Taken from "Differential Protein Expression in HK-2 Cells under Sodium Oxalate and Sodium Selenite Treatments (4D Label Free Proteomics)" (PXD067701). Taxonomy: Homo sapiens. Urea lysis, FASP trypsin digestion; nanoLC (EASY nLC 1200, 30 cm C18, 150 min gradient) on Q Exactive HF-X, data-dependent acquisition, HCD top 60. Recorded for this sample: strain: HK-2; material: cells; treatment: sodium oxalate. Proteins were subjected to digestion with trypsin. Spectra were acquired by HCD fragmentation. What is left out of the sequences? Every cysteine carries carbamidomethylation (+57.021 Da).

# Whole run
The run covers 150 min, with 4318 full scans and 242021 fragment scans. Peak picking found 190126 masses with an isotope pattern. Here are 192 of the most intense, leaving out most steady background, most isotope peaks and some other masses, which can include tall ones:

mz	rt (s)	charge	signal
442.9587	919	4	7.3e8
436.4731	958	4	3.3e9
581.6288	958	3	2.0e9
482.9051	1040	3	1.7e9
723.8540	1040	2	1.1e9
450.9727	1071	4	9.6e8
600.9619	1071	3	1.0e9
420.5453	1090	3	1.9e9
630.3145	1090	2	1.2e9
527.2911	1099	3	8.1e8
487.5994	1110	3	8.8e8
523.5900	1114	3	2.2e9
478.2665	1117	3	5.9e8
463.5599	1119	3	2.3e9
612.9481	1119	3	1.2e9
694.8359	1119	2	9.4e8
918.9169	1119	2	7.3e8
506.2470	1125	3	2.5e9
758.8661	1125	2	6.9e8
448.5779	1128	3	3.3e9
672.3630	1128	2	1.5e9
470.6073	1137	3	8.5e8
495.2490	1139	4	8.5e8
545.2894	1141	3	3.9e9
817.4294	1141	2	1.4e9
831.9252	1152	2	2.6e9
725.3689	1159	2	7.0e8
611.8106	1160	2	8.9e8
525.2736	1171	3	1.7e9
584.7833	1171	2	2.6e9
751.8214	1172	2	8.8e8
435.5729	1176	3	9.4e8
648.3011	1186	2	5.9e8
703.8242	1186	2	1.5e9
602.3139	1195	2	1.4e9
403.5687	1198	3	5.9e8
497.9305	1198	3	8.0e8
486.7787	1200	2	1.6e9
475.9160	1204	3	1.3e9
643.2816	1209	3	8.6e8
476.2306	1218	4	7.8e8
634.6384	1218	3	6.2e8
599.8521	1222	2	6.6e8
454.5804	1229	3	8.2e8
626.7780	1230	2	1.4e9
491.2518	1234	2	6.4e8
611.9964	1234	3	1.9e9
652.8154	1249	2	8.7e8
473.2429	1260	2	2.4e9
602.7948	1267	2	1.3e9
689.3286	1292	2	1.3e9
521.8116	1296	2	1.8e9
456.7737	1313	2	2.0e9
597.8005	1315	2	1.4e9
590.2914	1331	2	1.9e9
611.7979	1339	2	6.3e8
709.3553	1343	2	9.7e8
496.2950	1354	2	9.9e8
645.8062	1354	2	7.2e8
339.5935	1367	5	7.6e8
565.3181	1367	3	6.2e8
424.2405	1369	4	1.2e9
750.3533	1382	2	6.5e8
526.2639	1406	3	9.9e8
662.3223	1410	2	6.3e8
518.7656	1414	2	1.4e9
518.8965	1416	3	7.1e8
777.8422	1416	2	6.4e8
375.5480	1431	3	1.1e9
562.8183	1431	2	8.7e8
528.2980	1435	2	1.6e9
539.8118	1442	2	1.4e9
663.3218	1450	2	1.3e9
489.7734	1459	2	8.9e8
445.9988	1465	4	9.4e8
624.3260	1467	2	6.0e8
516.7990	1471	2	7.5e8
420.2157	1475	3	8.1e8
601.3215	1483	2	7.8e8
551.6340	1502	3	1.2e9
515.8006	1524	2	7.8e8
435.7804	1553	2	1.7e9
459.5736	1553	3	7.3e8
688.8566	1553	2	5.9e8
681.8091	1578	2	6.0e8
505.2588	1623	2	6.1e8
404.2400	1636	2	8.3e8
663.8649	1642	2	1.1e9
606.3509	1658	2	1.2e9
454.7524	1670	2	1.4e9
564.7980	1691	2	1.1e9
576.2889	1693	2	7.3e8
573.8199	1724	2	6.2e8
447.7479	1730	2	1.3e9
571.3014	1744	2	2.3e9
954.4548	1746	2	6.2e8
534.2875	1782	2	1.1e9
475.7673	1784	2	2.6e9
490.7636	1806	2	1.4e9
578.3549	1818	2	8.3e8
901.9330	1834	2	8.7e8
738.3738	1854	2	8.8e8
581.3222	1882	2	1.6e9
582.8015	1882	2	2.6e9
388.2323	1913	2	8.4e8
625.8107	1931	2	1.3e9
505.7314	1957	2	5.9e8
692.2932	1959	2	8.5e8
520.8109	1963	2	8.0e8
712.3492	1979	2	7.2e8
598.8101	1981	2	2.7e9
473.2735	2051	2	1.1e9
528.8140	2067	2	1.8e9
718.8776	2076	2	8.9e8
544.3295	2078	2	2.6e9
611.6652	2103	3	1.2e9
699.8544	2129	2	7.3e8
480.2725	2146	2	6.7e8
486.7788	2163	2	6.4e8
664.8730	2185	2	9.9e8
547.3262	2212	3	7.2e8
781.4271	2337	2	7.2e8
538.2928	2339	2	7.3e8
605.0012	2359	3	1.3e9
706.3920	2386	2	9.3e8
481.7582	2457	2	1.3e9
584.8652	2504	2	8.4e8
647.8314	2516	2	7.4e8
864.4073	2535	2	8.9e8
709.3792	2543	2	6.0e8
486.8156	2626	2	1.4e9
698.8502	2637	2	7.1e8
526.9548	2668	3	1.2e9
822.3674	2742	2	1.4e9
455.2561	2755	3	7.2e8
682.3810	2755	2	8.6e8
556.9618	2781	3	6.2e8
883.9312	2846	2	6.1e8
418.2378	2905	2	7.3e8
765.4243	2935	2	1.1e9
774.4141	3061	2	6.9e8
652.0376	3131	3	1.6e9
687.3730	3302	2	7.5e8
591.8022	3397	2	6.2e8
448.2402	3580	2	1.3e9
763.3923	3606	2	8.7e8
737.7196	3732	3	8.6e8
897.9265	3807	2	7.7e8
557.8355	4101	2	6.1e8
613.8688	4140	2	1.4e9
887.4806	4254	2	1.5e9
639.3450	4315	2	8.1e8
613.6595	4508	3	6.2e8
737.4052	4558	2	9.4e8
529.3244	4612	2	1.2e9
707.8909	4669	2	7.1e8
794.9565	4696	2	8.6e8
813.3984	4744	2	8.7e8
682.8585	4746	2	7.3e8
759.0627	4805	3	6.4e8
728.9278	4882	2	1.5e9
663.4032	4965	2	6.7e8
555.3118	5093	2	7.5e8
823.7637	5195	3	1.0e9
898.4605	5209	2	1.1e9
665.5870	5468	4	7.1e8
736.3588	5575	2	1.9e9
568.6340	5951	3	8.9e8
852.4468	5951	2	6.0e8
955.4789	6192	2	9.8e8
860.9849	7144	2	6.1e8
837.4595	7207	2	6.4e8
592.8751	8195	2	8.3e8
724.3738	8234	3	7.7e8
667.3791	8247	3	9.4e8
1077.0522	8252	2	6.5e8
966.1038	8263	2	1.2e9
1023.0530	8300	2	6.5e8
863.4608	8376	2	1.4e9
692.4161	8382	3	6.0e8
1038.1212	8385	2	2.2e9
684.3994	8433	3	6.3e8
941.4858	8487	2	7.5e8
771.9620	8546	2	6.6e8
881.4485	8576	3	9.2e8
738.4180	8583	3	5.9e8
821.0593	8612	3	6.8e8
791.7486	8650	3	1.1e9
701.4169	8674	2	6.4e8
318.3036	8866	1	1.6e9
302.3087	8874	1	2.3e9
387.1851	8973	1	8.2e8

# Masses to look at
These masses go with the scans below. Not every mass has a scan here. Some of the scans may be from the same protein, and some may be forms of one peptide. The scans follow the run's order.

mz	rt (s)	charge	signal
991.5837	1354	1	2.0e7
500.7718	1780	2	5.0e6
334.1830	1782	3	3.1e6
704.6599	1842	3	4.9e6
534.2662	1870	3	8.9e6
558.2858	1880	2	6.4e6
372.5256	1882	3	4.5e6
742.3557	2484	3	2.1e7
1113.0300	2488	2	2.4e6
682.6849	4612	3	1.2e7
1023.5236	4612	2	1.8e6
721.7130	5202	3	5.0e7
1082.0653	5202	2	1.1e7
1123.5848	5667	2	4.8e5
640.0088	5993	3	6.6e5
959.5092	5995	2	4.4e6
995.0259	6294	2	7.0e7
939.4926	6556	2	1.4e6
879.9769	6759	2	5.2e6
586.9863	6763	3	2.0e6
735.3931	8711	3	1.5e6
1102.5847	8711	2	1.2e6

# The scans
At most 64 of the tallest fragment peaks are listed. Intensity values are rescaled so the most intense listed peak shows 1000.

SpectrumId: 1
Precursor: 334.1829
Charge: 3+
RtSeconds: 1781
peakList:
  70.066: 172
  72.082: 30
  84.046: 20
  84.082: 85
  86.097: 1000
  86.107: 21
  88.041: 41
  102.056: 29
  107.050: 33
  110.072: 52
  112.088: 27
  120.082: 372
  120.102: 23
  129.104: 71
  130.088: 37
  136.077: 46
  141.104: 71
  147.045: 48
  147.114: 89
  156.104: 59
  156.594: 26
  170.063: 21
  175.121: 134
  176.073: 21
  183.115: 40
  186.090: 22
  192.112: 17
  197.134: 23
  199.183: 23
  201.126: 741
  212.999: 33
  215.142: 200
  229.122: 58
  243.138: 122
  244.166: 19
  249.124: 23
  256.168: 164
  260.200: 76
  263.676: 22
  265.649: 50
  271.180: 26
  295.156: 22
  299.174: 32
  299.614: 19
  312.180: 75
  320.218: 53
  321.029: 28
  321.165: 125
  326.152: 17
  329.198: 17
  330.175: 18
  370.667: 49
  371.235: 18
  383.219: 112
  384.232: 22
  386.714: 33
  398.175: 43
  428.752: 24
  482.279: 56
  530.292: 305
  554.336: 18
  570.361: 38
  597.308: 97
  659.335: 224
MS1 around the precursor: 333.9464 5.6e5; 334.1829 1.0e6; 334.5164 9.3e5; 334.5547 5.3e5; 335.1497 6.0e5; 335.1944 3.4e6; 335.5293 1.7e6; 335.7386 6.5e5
Proposed peptide: DIIEFAHR
Reliability: 99%
Annotation: immonium E-H2O at 84.046, immonium L/I at 86.097, a1 at 88.041, immonium E at 102.056, immonium H at 110.072, immonium R-NH3 at 112.088, immonium F at 120.082, y2²⁺ at 156.594, y1 at 175.121, y3²⁺ at 192.112, a2 at 201.126, internal IE-CO at 215.142, b2 at 229.122, internal IE at 243.138, y4²⁺ at 265.649, y2-NH3 at 295.156, y2 at 312.180, y5-H2O²⁺ at 321.165, y5²⁺ at 330.175, y3 at 383.219, y6²⁺ at 386.714, y4 at 530.292, y5 at 659.335

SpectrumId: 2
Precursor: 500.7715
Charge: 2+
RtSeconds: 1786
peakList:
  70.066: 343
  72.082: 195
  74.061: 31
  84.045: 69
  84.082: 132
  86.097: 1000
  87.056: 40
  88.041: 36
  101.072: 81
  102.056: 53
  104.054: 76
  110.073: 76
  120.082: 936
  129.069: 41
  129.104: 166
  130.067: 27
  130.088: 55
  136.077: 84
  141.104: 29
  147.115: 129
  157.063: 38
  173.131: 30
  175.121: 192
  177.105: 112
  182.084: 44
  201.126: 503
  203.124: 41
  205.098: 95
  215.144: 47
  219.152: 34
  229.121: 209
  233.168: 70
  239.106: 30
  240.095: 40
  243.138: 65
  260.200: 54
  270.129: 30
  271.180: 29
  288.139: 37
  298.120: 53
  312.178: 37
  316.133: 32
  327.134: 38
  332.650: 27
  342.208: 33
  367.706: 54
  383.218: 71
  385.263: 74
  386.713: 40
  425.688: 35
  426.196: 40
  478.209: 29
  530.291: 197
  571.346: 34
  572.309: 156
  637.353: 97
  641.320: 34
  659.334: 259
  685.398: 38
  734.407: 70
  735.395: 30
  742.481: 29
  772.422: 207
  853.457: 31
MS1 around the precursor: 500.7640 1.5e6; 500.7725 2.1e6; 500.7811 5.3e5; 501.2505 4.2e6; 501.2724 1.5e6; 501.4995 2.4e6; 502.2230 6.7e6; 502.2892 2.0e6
Same neutral mass as scan 1, in a different charge state and at about the same time. The peaks in common include scan 1's b2, y1, y2, y3, y4, y5 and y6²⁺.
Proposed peptide: DIIEFAHR
Reliability: 99%
Annotation: immonium E-H2O at 84.045, immonium L/I at 86.097, a1 at 88.041, immonium E at 102.056, immonium H at 110.073, immonium F at 120.082, y1 at 175.121, a2 at 201.126, internal IE-CO at 215.144, b2 at 229.121, internal IE at 243.138, y2 at 312.178, b3 at 342.208, y3 at 383.218, y6²⁺ at 386.713, y4 at 530.291, y5-H2O at 641.320, y5 at 659.334, y6 at 772.422

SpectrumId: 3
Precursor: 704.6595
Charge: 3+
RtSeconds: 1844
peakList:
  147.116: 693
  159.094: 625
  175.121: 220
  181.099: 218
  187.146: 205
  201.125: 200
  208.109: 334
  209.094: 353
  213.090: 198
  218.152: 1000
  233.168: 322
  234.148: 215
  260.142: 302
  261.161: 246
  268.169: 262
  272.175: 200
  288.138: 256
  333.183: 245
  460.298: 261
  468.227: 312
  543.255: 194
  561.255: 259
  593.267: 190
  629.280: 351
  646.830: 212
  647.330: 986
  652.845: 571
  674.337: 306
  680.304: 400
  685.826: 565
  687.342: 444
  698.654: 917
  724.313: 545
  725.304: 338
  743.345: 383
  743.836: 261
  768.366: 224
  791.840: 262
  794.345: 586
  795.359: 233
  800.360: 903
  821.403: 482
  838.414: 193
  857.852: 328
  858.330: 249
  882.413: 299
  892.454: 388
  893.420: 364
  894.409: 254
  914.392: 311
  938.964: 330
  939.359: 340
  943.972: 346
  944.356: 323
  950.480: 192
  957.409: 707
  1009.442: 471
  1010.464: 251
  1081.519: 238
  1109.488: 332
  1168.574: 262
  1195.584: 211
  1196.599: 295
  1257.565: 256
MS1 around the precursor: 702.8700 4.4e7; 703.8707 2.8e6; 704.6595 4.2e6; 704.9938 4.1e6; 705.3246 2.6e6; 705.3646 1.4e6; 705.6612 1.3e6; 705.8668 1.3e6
Proposed peptide: QPTWNDLGDKYNSMEDAK
Reliability: 99%
Annotation: y1 at 147.116, immonium W at 159.094, y2-NH3 at 201.125, b2-H2O at 208.109, b2-NH3 at 209.094, y2 at 218.152, internal TW-CO at 260.142, internal TW at 288.138, y3 at 333.183, y9²⁺ at 543.255, y5 at 593.267, y11²⁺ at 629.280, y6 at 680.304, y12²⁺ at 685.826, p-H2O³⁺ at 698.654, b6-H2O at 724.313, b6-NH3 at 725.304, y13²⁺ at 743.345, y14-NH3²⁺ at 791.840, y7 at 794.345, y14²⁺ at 800.360, y15²⁺ at 893.420, b8-H2O at 894.409, y8 at 957.409, b9-H2O at 1009.442, y11 at 1257.565

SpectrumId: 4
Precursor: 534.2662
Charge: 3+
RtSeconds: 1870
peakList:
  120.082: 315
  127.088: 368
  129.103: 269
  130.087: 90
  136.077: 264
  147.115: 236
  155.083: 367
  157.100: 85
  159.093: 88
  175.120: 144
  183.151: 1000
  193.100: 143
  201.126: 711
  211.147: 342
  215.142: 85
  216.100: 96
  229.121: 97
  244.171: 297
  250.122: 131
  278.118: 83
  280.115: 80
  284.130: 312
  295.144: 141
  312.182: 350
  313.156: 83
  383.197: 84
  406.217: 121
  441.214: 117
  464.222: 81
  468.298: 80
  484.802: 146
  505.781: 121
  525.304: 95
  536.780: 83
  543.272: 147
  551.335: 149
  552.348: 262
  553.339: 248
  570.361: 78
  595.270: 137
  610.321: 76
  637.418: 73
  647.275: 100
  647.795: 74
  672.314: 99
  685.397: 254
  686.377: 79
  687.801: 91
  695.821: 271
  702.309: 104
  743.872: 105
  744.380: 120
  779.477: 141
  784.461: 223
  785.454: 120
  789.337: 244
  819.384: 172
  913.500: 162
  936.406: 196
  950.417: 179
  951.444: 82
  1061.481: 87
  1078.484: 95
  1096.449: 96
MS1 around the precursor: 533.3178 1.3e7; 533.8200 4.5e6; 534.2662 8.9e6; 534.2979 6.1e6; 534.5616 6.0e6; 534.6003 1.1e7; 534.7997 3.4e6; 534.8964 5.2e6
Proposed peptide: PLPSQQMFEHMQK
Reliability: 99%
Annotation: immonium F at 120.082, y1-H2O at 129.103, y1-NH3 at 130.087, y1 at 147.115, a2 at 183.151, b2 at 211.147, y3 at 406.217, internal PSQQ at 441.214, y4 at 543.272, y9-NH3²⁺ at 595.270, y5 at 672.314, y11²⁺ at 695.821, y6 at 819.384, y7 at 950.417, y8 at 1078.484

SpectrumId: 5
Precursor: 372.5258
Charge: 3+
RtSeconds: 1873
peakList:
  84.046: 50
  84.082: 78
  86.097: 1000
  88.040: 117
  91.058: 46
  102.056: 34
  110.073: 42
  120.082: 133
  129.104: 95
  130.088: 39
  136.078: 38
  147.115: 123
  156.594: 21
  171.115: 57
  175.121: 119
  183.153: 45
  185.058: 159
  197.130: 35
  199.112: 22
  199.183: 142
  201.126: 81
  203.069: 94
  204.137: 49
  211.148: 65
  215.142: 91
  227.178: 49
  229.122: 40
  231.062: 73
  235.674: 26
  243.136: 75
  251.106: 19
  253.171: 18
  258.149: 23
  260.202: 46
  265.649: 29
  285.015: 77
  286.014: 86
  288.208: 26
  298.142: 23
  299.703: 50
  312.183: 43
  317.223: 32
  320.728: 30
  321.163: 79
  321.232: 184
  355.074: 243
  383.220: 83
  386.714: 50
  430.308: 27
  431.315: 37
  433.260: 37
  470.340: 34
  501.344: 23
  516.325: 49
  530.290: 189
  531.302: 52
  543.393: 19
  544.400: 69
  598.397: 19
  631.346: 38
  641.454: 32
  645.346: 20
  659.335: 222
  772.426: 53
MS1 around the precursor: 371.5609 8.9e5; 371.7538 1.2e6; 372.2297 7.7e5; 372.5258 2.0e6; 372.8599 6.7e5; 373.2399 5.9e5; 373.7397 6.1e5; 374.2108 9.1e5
Compared with scan 2, the neutral mass is about 115.03 Da heavier. Shared peaks include that scan's y1, y2, y3, y4, y5, y6 and y6²⁺.
Proposed peptide: DDIIEFAHR
Reliability: 99%
Annotation: immonium E-H2O at 84.046, immonium L/I at 86.097, a1 at 88.040, immonium E at 102.056, immonium H at 110.073, immonium F at 120.082, y2²⁺ at 156.594, y1 at 175.121, internal II-CO at 199.183, internal DI-CO at 201.126, a2 at 203.069, internal IE-CO at 215.142, internal II at 227.178, internal DI at 229.122, b2 at 231.062, internal IE at 243.136, y4²⁺ at 265.649, y2 at 312.183, y5-H2O²⁺ at 321.163, y3 at 383.220, y6²⁺ at 386.714, y4 at 530.290, y5 at 659.335, y6 at 772.426

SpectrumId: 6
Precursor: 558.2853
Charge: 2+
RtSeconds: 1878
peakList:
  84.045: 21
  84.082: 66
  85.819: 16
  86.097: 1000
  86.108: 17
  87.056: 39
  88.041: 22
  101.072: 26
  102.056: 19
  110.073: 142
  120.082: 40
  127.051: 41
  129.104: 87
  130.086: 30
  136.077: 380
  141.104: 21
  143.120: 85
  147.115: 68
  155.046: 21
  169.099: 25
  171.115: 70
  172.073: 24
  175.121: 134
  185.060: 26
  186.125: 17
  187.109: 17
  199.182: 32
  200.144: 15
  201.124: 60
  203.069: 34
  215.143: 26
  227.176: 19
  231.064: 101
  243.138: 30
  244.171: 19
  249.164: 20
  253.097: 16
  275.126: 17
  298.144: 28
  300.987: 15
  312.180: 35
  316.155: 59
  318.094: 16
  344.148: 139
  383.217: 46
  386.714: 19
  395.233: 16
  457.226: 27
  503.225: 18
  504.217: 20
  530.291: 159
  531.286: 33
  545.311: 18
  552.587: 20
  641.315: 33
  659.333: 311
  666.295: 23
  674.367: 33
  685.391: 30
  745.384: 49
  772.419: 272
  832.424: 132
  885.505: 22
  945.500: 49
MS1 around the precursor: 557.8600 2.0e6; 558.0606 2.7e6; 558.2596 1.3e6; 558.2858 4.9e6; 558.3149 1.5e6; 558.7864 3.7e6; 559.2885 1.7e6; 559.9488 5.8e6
The same neutral mass as scan 5, at another charge and at about the same time. The peaks in common include that scan's b2, y1, y2, y3, y4, y5, y6 and y6²⁺.
Proposed peptide: DDIIEFAHR
Reliability: 99%
Annotation: immonium E-H2O at 84.045, immonium L/I at 86.097, a1 at 88.041, immonium E at 102.056, immonium H at 110.073, immonium F at 120.082, y1 at 175.121, internal II-CO at 199.182, a2 at 203.069, internal IE-CO at 215.143, internal II at 227.176, b2 at 231.064, internal IE at 243.138, y2 at 312.180, a3 at 316.155, b3 at 344.148, y3 at 383.217, y6²⁺ at 386.714, y4 at 530.291, y5 at 659.333, y6 at 772.419, y7 at 885.505

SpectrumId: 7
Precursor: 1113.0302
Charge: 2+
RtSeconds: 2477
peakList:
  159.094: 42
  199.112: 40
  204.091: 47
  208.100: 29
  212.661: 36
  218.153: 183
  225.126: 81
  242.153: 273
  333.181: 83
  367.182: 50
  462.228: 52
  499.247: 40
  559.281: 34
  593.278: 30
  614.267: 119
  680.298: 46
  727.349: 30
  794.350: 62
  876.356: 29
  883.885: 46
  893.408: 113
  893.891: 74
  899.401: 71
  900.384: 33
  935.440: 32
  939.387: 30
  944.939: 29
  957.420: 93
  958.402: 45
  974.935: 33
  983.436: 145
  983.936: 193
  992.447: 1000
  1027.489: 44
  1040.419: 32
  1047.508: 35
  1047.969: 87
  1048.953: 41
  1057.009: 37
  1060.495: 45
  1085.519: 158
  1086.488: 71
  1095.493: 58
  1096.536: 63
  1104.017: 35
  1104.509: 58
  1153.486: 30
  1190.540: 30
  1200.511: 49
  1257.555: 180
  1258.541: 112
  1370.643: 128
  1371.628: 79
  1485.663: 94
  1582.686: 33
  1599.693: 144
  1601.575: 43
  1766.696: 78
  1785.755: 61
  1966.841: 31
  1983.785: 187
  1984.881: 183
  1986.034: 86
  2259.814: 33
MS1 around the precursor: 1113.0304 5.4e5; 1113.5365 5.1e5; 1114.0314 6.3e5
Against scan 3, the neutral mass is about 113.09 Da heavier. The peaks in common include that scan's y2, y3, y5, y6, y7, y8, y11 and y15²⁺.
Proposed peptide: LQPTWNDLGDKYNSMEDAK
Reliability: 99%
Annotation: immonium W at 159.094, internal PT at 199.112, y2 at 218.153, b2-NH3 at 225.126, b2 at 242.153, y3 at 333.181, y4 at 462.228, y5 at 593.278, internal PTWND at 614.267, y6 at 680.298, internal PTWNDL at 727.349, y7 at 794.350, y15²⁺ at 893.408, y8-H2O at 939.387, y8 at 957.420, y17-H2O²⁺ at 983.436, y17-NH3²⁺ at 983.936, y17²⁺ at 992.447, y18-NH3²⁺ at 1047.969, y9 at 1085.519, p-H2O²⁺ at 1104.017, p-NH3²⁺ at 1104.509, y10 at 1200.511, y11 at 1257.555, y12 at 1370.643, y13 at 1485.663, y14-NH3 at 1582.686, y14 at 1599.693, y15 at 1785.755, y17-NH3 at 1966.841

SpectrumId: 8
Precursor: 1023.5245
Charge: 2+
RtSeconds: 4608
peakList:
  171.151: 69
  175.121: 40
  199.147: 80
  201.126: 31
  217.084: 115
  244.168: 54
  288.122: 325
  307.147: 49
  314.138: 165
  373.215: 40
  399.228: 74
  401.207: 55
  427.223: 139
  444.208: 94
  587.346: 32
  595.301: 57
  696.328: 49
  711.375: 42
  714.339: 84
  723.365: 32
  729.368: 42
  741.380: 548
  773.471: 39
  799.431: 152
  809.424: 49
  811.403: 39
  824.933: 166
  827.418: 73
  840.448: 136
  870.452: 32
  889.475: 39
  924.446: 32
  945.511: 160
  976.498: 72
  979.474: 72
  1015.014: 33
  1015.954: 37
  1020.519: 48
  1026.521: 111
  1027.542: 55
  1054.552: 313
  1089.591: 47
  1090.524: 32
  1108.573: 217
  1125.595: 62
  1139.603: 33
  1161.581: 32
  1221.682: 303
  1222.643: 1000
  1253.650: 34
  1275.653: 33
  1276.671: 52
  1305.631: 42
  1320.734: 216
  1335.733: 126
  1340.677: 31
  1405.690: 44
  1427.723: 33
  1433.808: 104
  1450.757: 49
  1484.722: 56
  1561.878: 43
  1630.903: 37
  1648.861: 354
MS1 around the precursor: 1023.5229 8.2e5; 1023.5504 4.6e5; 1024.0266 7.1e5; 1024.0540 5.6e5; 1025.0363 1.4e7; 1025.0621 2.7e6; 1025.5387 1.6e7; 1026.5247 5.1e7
Proposed peptide: VVFDTGSSNLWVPSIHCK
Reliability: 99%
Annotation: a2 at 171.151, b2 at 199.147, y2 at 307.147, y3 at 444.208, y6-H2O at 723.365, y6 at 741.380, y7 at 840.448, b16²⁺ at 870.452, y16²⁺ at 924.446, p-NH3²⁺ at 1015.014, b10 at 1020.519, y8 at 1026.521, y9 at 1139.603, y10 at 1253.650, b12 at 1305.631, y11 at 1340.677, y12 at 1427.723, y13 at 1484.722

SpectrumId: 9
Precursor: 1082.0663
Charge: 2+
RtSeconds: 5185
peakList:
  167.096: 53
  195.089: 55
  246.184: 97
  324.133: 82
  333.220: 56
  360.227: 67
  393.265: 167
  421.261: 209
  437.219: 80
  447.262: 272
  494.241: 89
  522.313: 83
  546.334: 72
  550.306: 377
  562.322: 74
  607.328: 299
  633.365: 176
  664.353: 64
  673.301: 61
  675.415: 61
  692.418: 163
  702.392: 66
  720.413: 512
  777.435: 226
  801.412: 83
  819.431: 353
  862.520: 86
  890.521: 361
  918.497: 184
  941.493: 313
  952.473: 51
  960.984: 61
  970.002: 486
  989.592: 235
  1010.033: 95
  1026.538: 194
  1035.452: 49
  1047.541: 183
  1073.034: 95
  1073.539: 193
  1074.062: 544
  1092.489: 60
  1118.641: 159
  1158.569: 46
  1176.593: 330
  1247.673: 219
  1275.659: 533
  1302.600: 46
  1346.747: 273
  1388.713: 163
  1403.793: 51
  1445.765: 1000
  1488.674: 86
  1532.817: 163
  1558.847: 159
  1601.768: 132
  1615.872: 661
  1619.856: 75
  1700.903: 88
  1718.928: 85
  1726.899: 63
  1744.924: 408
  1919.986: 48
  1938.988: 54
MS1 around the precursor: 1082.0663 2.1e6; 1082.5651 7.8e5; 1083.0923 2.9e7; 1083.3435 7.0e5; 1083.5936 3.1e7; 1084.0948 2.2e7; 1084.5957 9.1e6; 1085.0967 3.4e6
Proposed peptide: REEEEFNTGPLSVLTQSVK
Reliability: 90%
Annotation: y2 at 246.184, y3 at 333.220, y5 at 562.322, y6 at 675.415, b8 at 1035.452, p-H2O²⁺ at 1073.034, p-NH3²⁺ at 1073.539, b11 at 1302.600, b13 at 1488.674, b14 at 1601.768, y15 at 1619.856

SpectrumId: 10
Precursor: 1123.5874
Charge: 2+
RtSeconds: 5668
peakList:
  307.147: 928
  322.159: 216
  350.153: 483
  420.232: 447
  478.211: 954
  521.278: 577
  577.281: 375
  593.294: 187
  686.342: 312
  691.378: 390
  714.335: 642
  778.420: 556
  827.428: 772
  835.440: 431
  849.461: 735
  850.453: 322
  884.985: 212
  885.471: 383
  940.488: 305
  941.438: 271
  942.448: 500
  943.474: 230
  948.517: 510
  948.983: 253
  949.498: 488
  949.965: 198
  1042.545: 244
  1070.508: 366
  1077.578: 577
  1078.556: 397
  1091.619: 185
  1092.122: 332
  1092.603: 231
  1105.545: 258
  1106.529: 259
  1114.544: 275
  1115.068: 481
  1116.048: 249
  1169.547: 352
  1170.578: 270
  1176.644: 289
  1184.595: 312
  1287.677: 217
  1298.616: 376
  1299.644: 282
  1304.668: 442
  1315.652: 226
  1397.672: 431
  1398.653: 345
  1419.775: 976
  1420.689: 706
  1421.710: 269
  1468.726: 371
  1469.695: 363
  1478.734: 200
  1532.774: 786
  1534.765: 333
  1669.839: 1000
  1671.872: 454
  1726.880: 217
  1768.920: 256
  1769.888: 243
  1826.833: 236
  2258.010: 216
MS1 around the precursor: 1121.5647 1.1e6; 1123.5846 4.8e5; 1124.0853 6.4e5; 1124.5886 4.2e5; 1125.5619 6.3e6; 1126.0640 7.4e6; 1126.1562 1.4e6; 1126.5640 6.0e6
Proposed peptide: YWQVHLDQVEVASGLTLCK
Reliability: 99%
Annotation: y2 at 307.147, a2 at 322.159, b2 at 350.153, y3 at 420.232, b3 at 478.211, y4 at 521.278, b4 at 577.281, a5 at 686.342, y6 at 691.378, b5 at 714.335, y7 at 778.420, b6 at 827.428, y15²⁺ at 835.440, y8 at 849.461, y17-NH3²⁺ at 940.488, b7 at 942.448, y9 at 948.517, y17²⁺ at 948.983, b8 at 1070.508, y10 at 1077.578, p-H2O²⁺ at 1114.544, p-NH3²⁺ at 1115.068, y11 at 1176.644, y12-NH3 at 1287.677, b10 at 1298.616, y12 at 1304.668, b11 at 1397.672, b12 at 1468.726, y14 at 1532.774, y15 at 1669.839, y16 at 1768.920

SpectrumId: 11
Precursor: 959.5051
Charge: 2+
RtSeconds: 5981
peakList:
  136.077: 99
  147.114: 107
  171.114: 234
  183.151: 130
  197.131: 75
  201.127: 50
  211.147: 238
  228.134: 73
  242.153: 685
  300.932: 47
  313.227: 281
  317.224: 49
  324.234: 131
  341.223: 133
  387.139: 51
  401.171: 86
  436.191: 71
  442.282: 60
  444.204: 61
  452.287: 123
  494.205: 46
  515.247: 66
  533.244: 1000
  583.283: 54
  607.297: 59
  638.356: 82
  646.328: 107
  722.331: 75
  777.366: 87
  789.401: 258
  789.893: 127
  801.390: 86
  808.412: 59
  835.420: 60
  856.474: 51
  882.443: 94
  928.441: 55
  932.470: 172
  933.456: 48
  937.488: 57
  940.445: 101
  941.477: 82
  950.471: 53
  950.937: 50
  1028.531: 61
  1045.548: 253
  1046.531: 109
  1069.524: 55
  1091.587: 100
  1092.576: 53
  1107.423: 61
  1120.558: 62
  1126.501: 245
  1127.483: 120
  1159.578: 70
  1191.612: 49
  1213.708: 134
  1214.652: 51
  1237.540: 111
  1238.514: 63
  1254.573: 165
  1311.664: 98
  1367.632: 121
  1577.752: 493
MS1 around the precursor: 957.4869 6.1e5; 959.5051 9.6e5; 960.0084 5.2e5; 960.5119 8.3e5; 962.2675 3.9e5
Proposed peptide: IGAVPLIQGEYMIPCEK
Reliability: 99%
Annotation: immonium Y at 136.077, y1 at 147.114, b2 at 171.114, internal PL-CO at 183.151, internal VP at 197.131, internal PL at 211.147, b3 at 242.153, a4 at 313.227, internal PLI at 324.234, b4 at 341.223, internal PCE at 387.139, y3 at 436.191, internal PLIQ at 452.287, y4 at 533.244, internal PLIQGE at 638.356, y5 at 646.328, y6 at 777.366, y13²⁺ at 789.401, y7 at 940.445, y9 at 1126.501, y10-NH3 at 1237.540, y10 at 1254.573, y11 at 1367.632, y13 at 1577.752

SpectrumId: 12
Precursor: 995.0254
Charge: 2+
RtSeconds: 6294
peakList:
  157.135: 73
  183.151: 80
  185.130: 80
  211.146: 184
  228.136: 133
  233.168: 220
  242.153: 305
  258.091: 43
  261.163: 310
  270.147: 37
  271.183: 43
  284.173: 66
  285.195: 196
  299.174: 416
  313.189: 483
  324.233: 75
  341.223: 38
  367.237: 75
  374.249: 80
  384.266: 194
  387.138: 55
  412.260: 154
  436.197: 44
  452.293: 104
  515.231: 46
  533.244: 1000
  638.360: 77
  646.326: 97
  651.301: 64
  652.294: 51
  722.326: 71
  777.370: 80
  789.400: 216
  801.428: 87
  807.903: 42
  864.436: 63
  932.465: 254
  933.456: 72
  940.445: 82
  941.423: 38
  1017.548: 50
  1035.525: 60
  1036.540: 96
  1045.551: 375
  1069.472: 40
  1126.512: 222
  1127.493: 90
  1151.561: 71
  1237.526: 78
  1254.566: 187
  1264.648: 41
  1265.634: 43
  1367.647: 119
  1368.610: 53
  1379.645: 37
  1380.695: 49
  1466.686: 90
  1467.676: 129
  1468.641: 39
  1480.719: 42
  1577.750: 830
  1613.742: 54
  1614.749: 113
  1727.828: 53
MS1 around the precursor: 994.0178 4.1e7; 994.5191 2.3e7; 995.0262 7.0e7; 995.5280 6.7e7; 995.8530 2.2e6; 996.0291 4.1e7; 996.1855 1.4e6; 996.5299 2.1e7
Against scan 11, the neutral mass is about 71.04 Da heavier. Shared peaks include scan 11's y4, y5, y6, y7, y9, y10, y11 and y13²⁺. Shifted by that mass: that scan's b2 to 242.153 (b3 here), b3 to 313.189 (b4 here), b4 to 412.260 (b5 here).
Proposed peptide: AIGAVPLIQGEYMIPCEK
Reliability: 99%
Annotation: a2 at 157.135, internal PL-CO at 183.151, b2 at 185.130, internal PL at 211.146, internal GAV at 228.136, b3 at 242.153, internal PC at 258.091, a4 at 285.195, internal IQG at 299.174, b4 at 313.189, internal PLI at 324.233, internal IGAV at 341.223, a5 at 384.266, internal PCE at 387.138, b5 at 412.260, y3 at 436.197, internal PLIQ at 452.293, y4-H2O at 515.231, y4 at 533.244, internal PLIQGE at 638.360, y5 at 646.326, y6 at 777.370, y13²⁺ at 789.400, y7 at 940.445, y8 at 1069.472, y9 at 1126.512, y10-NH3 at 1237.526, y10 at 1254.566, y11 at 1367.647, y12 at 1480.719

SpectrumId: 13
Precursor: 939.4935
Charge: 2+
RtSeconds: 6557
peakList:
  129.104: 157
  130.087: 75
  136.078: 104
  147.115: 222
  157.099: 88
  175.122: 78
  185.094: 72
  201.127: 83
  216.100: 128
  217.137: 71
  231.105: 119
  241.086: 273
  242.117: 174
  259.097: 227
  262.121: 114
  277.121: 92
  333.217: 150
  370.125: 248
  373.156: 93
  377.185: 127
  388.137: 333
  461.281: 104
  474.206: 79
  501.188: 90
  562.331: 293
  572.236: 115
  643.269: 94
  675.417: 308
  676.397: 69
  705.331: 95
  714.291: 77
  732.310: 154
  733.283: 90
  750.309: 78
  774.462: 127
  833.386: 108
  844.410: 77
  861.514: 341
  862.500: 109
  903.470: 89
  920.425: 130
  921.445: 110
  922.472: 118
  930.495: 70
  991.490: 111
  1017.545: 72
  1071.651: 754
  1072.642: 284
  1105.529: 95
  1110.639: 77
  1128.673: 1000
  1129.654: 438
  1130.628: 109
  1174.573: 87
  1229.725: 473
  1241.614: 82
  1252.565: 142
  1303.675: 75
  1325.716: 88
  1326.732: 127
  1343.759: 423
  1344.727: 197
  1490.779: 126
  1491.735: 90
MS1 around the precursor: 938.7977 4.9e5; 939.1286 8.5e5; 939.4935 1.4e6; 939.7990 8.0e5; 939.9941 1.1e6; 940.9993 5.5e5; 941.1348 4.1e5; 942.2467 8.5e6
Compared with scan 9, this peptide measures about 285.15 Da lighter. Recurring here: that scan's y3, y5 and y6. Shifted by that mass: that scan's b8 to 750.309 (b6 here).
Proposed peptide: EEEFNTGPLSVLTQSVK
Reliability: 99%
Annotation: y1-H2O at 129.104, y1-NH3 at 130.087, y1 at 147.115, internal LS at 201.127, internal NT at 216.100, b2-H2O at 241.086, b2 at 259.097, internal FN at 262.121, internal EF at 277.121, y3 at 333.217, b3-H2O at 370.125, b3 at 388.137, y4 at 461.281, y5 at 562.331, y6 at 675.417, b6-NH3 at 733.283, b6 at 750.309, y7 at 774.462, y8 at 861.514, p-H2O²⁺ at 930.495, y10 at 1071.651, y11-H2O at 1110.639, y11 at 1128.673, y12 at 1229.725, y13-H2O at 1325.716, y13-NH3 at 1326.732, y13 at 1343.759

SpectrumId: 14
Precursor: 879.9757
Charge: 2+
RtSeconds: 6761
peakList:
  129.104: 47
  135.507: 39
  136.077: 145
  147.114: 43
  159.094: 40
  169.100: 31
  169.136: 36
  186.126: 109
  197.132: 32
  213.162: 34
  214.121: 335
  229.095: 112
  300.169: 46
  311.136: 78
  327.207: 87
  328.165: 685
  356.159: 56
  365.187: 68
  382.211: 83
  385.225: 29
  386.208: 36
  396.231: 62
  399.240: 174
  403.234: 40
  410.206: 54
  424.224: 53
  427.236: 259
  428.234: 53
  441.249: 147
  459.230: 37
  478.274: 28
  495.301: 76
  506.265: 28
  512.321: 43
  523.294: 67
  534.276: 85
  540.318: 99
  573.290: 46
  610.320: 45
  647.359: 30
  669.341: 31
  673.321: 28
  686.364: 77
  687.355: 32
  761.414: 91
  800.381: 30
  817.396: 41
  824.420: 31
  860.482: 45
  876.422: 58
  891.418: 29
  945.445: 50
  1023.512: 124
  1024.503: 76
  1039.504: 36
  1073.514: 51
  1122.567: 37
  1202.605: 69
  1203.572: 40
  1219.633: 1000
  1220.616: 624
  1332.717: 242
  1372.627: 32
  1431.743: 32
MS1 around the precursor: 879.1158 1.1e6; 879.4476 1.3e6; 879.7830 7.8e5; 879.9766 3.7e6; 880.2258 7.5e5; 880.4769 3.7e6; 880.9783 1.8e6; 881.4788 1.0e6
Proposed peptide: VNNVLPVFDNLMQQK
Reliability: 99%
Annotation: y1-H2O at 129.104, y1 at 147.114, internal PV-CO at 169.136, a2 at 186.126, internal PV at 197.132, internal VL at 213.162, b2 at 214.121, internal NN at 229.095, a3 at 300.169, b3-NH3 at 311.136, internal NVL at 327.207, b3 at 328.165, y3-H2O at 385.225, y3-NH3 at 386.208, a4 at 399.240, y3 at 403.234, b4-NH3 at 410.206, b4 at 427.236, internal NNVL at 441.249, internal PVFD at 459.230, a5 at 512.321, b5-NH3 at 523.294, y4 at 534.276, b5 at 540.318, y10²⁺ at 610.320, y5 at 647.359, y6 at 761.414, y7 at 876.422, y8 at 1023.512, y9 at 1122.567, y10-NH3 at 1202.605, y10 at 1219.633, y11 at 1332.717

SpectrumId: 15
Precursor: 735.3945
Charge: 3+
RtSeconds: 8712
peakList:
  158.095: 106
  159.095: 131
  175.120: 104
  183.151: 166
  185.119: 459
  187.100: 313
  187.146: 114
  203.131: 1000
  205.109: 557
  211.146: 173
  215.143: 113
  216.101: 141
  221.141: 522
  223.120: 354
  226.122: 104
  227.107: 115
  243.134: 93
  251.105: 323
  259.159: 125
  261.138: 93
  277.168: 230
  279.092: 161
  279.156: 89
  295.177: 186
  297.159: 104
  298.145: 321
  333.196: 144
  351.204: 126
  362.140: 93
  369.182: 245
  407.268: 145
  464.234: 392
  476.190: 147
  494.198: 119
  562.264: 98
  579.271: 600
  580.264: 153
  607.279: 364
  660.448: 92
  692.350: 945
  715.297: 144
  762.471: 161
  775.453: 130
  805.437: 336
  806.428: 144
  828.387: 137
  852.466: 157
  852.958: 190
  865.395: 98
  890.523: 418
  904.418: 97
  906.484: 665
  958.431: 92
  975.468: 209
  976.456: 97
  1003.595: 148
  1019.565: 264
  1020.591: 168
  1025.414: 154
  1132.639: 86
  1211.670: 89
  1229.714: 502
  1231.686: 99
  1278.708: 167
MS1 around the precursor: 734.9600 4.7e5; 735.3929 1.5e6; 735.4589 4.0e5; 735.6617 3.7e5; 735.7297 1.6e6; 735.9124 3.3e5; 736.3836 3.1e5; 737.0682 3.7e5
Proposed peptide: DYTNLPEAAPLLTILDMSAR
Reliability: 99%
Annotation: y1-NH3 at 158.095, y1 at 175.120, a2 at 251.105, internal PEA at 298.145, y3 at 333.196, b3-H2O at 362.140, internal PEAA at 369.182, y4 at 464.234, b4-H2O at 476.190, b4 at 494.198, y5 at 579.271, b5 at 607.279, y6 at 692.350, y7 at 805.437, b8 at 904.418, y8 at 906.484, b9-NH3 at 958.431, b9 at 975.468, y9 at 1019.565, y10 at 1132.639, y11 at 1229.714

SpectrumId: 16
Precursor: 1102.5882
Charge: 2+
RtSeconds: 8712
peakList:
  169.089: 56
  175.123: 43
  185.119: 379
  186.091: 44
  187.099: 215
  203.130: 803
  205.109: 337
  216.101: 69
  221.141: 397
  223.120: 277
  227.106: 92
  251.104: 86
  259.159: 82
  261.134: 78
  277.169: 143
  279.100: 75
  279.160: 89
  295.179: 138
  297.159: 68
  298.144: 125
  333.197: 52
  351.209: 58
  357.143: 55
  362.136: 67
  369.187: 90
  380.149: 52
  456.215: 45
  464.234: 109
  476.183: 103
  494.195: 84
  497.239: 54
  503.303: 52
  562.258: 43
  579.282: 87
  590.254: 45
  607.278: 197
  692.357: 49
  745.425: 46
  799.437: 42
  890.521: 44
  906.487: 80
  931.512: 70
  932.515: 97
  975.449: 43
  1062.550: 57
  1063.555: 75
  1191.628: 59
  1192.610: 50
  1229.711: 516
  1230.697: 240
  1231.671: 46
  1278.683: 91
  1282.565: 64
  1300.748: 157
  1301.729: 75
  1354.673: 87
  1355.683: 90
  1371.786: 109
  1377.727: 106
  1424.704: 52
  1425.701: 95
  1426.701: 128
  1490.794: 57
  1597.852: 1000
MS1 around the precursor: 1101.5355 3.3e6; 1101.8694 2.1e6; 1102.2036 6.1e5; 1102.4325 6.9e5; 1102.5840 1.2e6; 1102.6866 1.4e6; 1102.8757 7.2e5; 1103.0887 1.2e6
Same neutral mass as scan 15, in a different charge state and at about the same time. The peaks in common include scan 15's b5, b9, y1, y3, y4, y6, y8 and y11.
Proposed peptide: DYTNLPEAAPLLTILDMSAR
Reliability: 90%
Annotation: y1 at 175.123, a2 at 251.104, b2 at 279.100, internal PEA at 298.144, y3 at 333.197, b3-H2O at 362.136, b3 at 380.149, y4 at 464.234, b4-H2O at 476.183, b4 at 494.195, a5 at 579.282, b5-NH3 at 590.254, b5 at 607.278, y6 at 692.357, y15²⁺ at 799.437, y8 at 906.487, b9 at 975.449, y11 at 1229.711, y12 at 1300.748, y13 at 1371.786, y15 at 1597.852

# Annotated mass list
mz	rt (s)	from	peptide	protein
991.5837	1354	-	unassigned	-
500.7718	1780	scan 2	DIIEFAHR	TMX3
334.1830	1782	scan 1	DIIEFAHR	TMX3
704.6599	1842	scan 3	QPTWNDLGDKYNSMEDAK	TXNDC5
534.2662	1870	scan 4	PLPSQQMFEHMQK	TMX3
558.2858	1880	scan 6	DDIIEFAHR	TMX3
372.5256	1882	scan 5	DDIIEFAHR	TMX3
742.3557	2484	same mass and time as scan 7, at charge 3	LQPTWNDLGDKYNSMEDAK	TXNDC5
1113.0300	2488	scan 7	LQPTWNDLGDKYNSMEDAK	TXNDC5
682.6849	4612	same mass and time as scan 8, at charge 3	VVFDTGSSNLWVPSIHCK	CTSD
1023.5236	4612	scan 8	VVFDTGSSNLWVPSIHCK	CTSD
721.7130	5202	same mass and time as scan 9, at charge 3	REEEEFNTGPLSVLTQSVK	SNRPD2
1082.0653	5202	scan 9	REEEEFNTGPLSVLTQSVK	SNRPD2
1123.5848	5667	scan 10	YWQVHLDQVEVASGLTLCK	CTSD
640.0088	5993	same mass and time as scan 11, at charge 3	IGAVPLIQGEYMIPCEK	CTSD
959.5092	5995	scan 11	IGAVPLIQGEYMIPCEK	CTSD
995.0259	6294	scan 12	AIGAVPLIQGEYMIPCEK	CTSD
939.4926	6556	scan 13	EEEFNTGPLSVLTQSVK	SNRPD2
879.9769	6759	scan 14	VNNVLPVFDNLMQQK	CTSD
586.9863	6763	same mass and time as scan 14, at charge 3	VNNVLPVFDNLMQQK	CTSD
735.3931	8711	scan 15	DYTNLPEAAPLLTILDMSAR	NXN
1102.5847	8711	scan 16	DYTNLPEAAPLLTILDMSAR	NXN

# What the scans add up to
- Scans 1, 2, 4, 5 and 6: 3 peptides of Protein disulfide-isomerase TMX3 (TMX3, Q96JJ7). These scans cover residues 120-128 and 136-148 of its 454 residues.
- Scans 3 and 7: 2 peptides of Thioredoxin domain-containing protein 5 (TXNDC5, Q8NBS9). These scans cover residues 95-113 of its 432 residues.
- Scans 8, 10, 11, 12 and 14: 5 peptides of Cathepsin D (CTSD, P07339). These scans cover residues 94-111, 208-222, 269-287 and 314-331 of its 412 residues.
- Scans 9 and 13: 2 peptides of Small nuclear ribonucleoprotein Sm D2 (SNRPD2, P62316). These scans cover residues 19-37 of its 118 residues.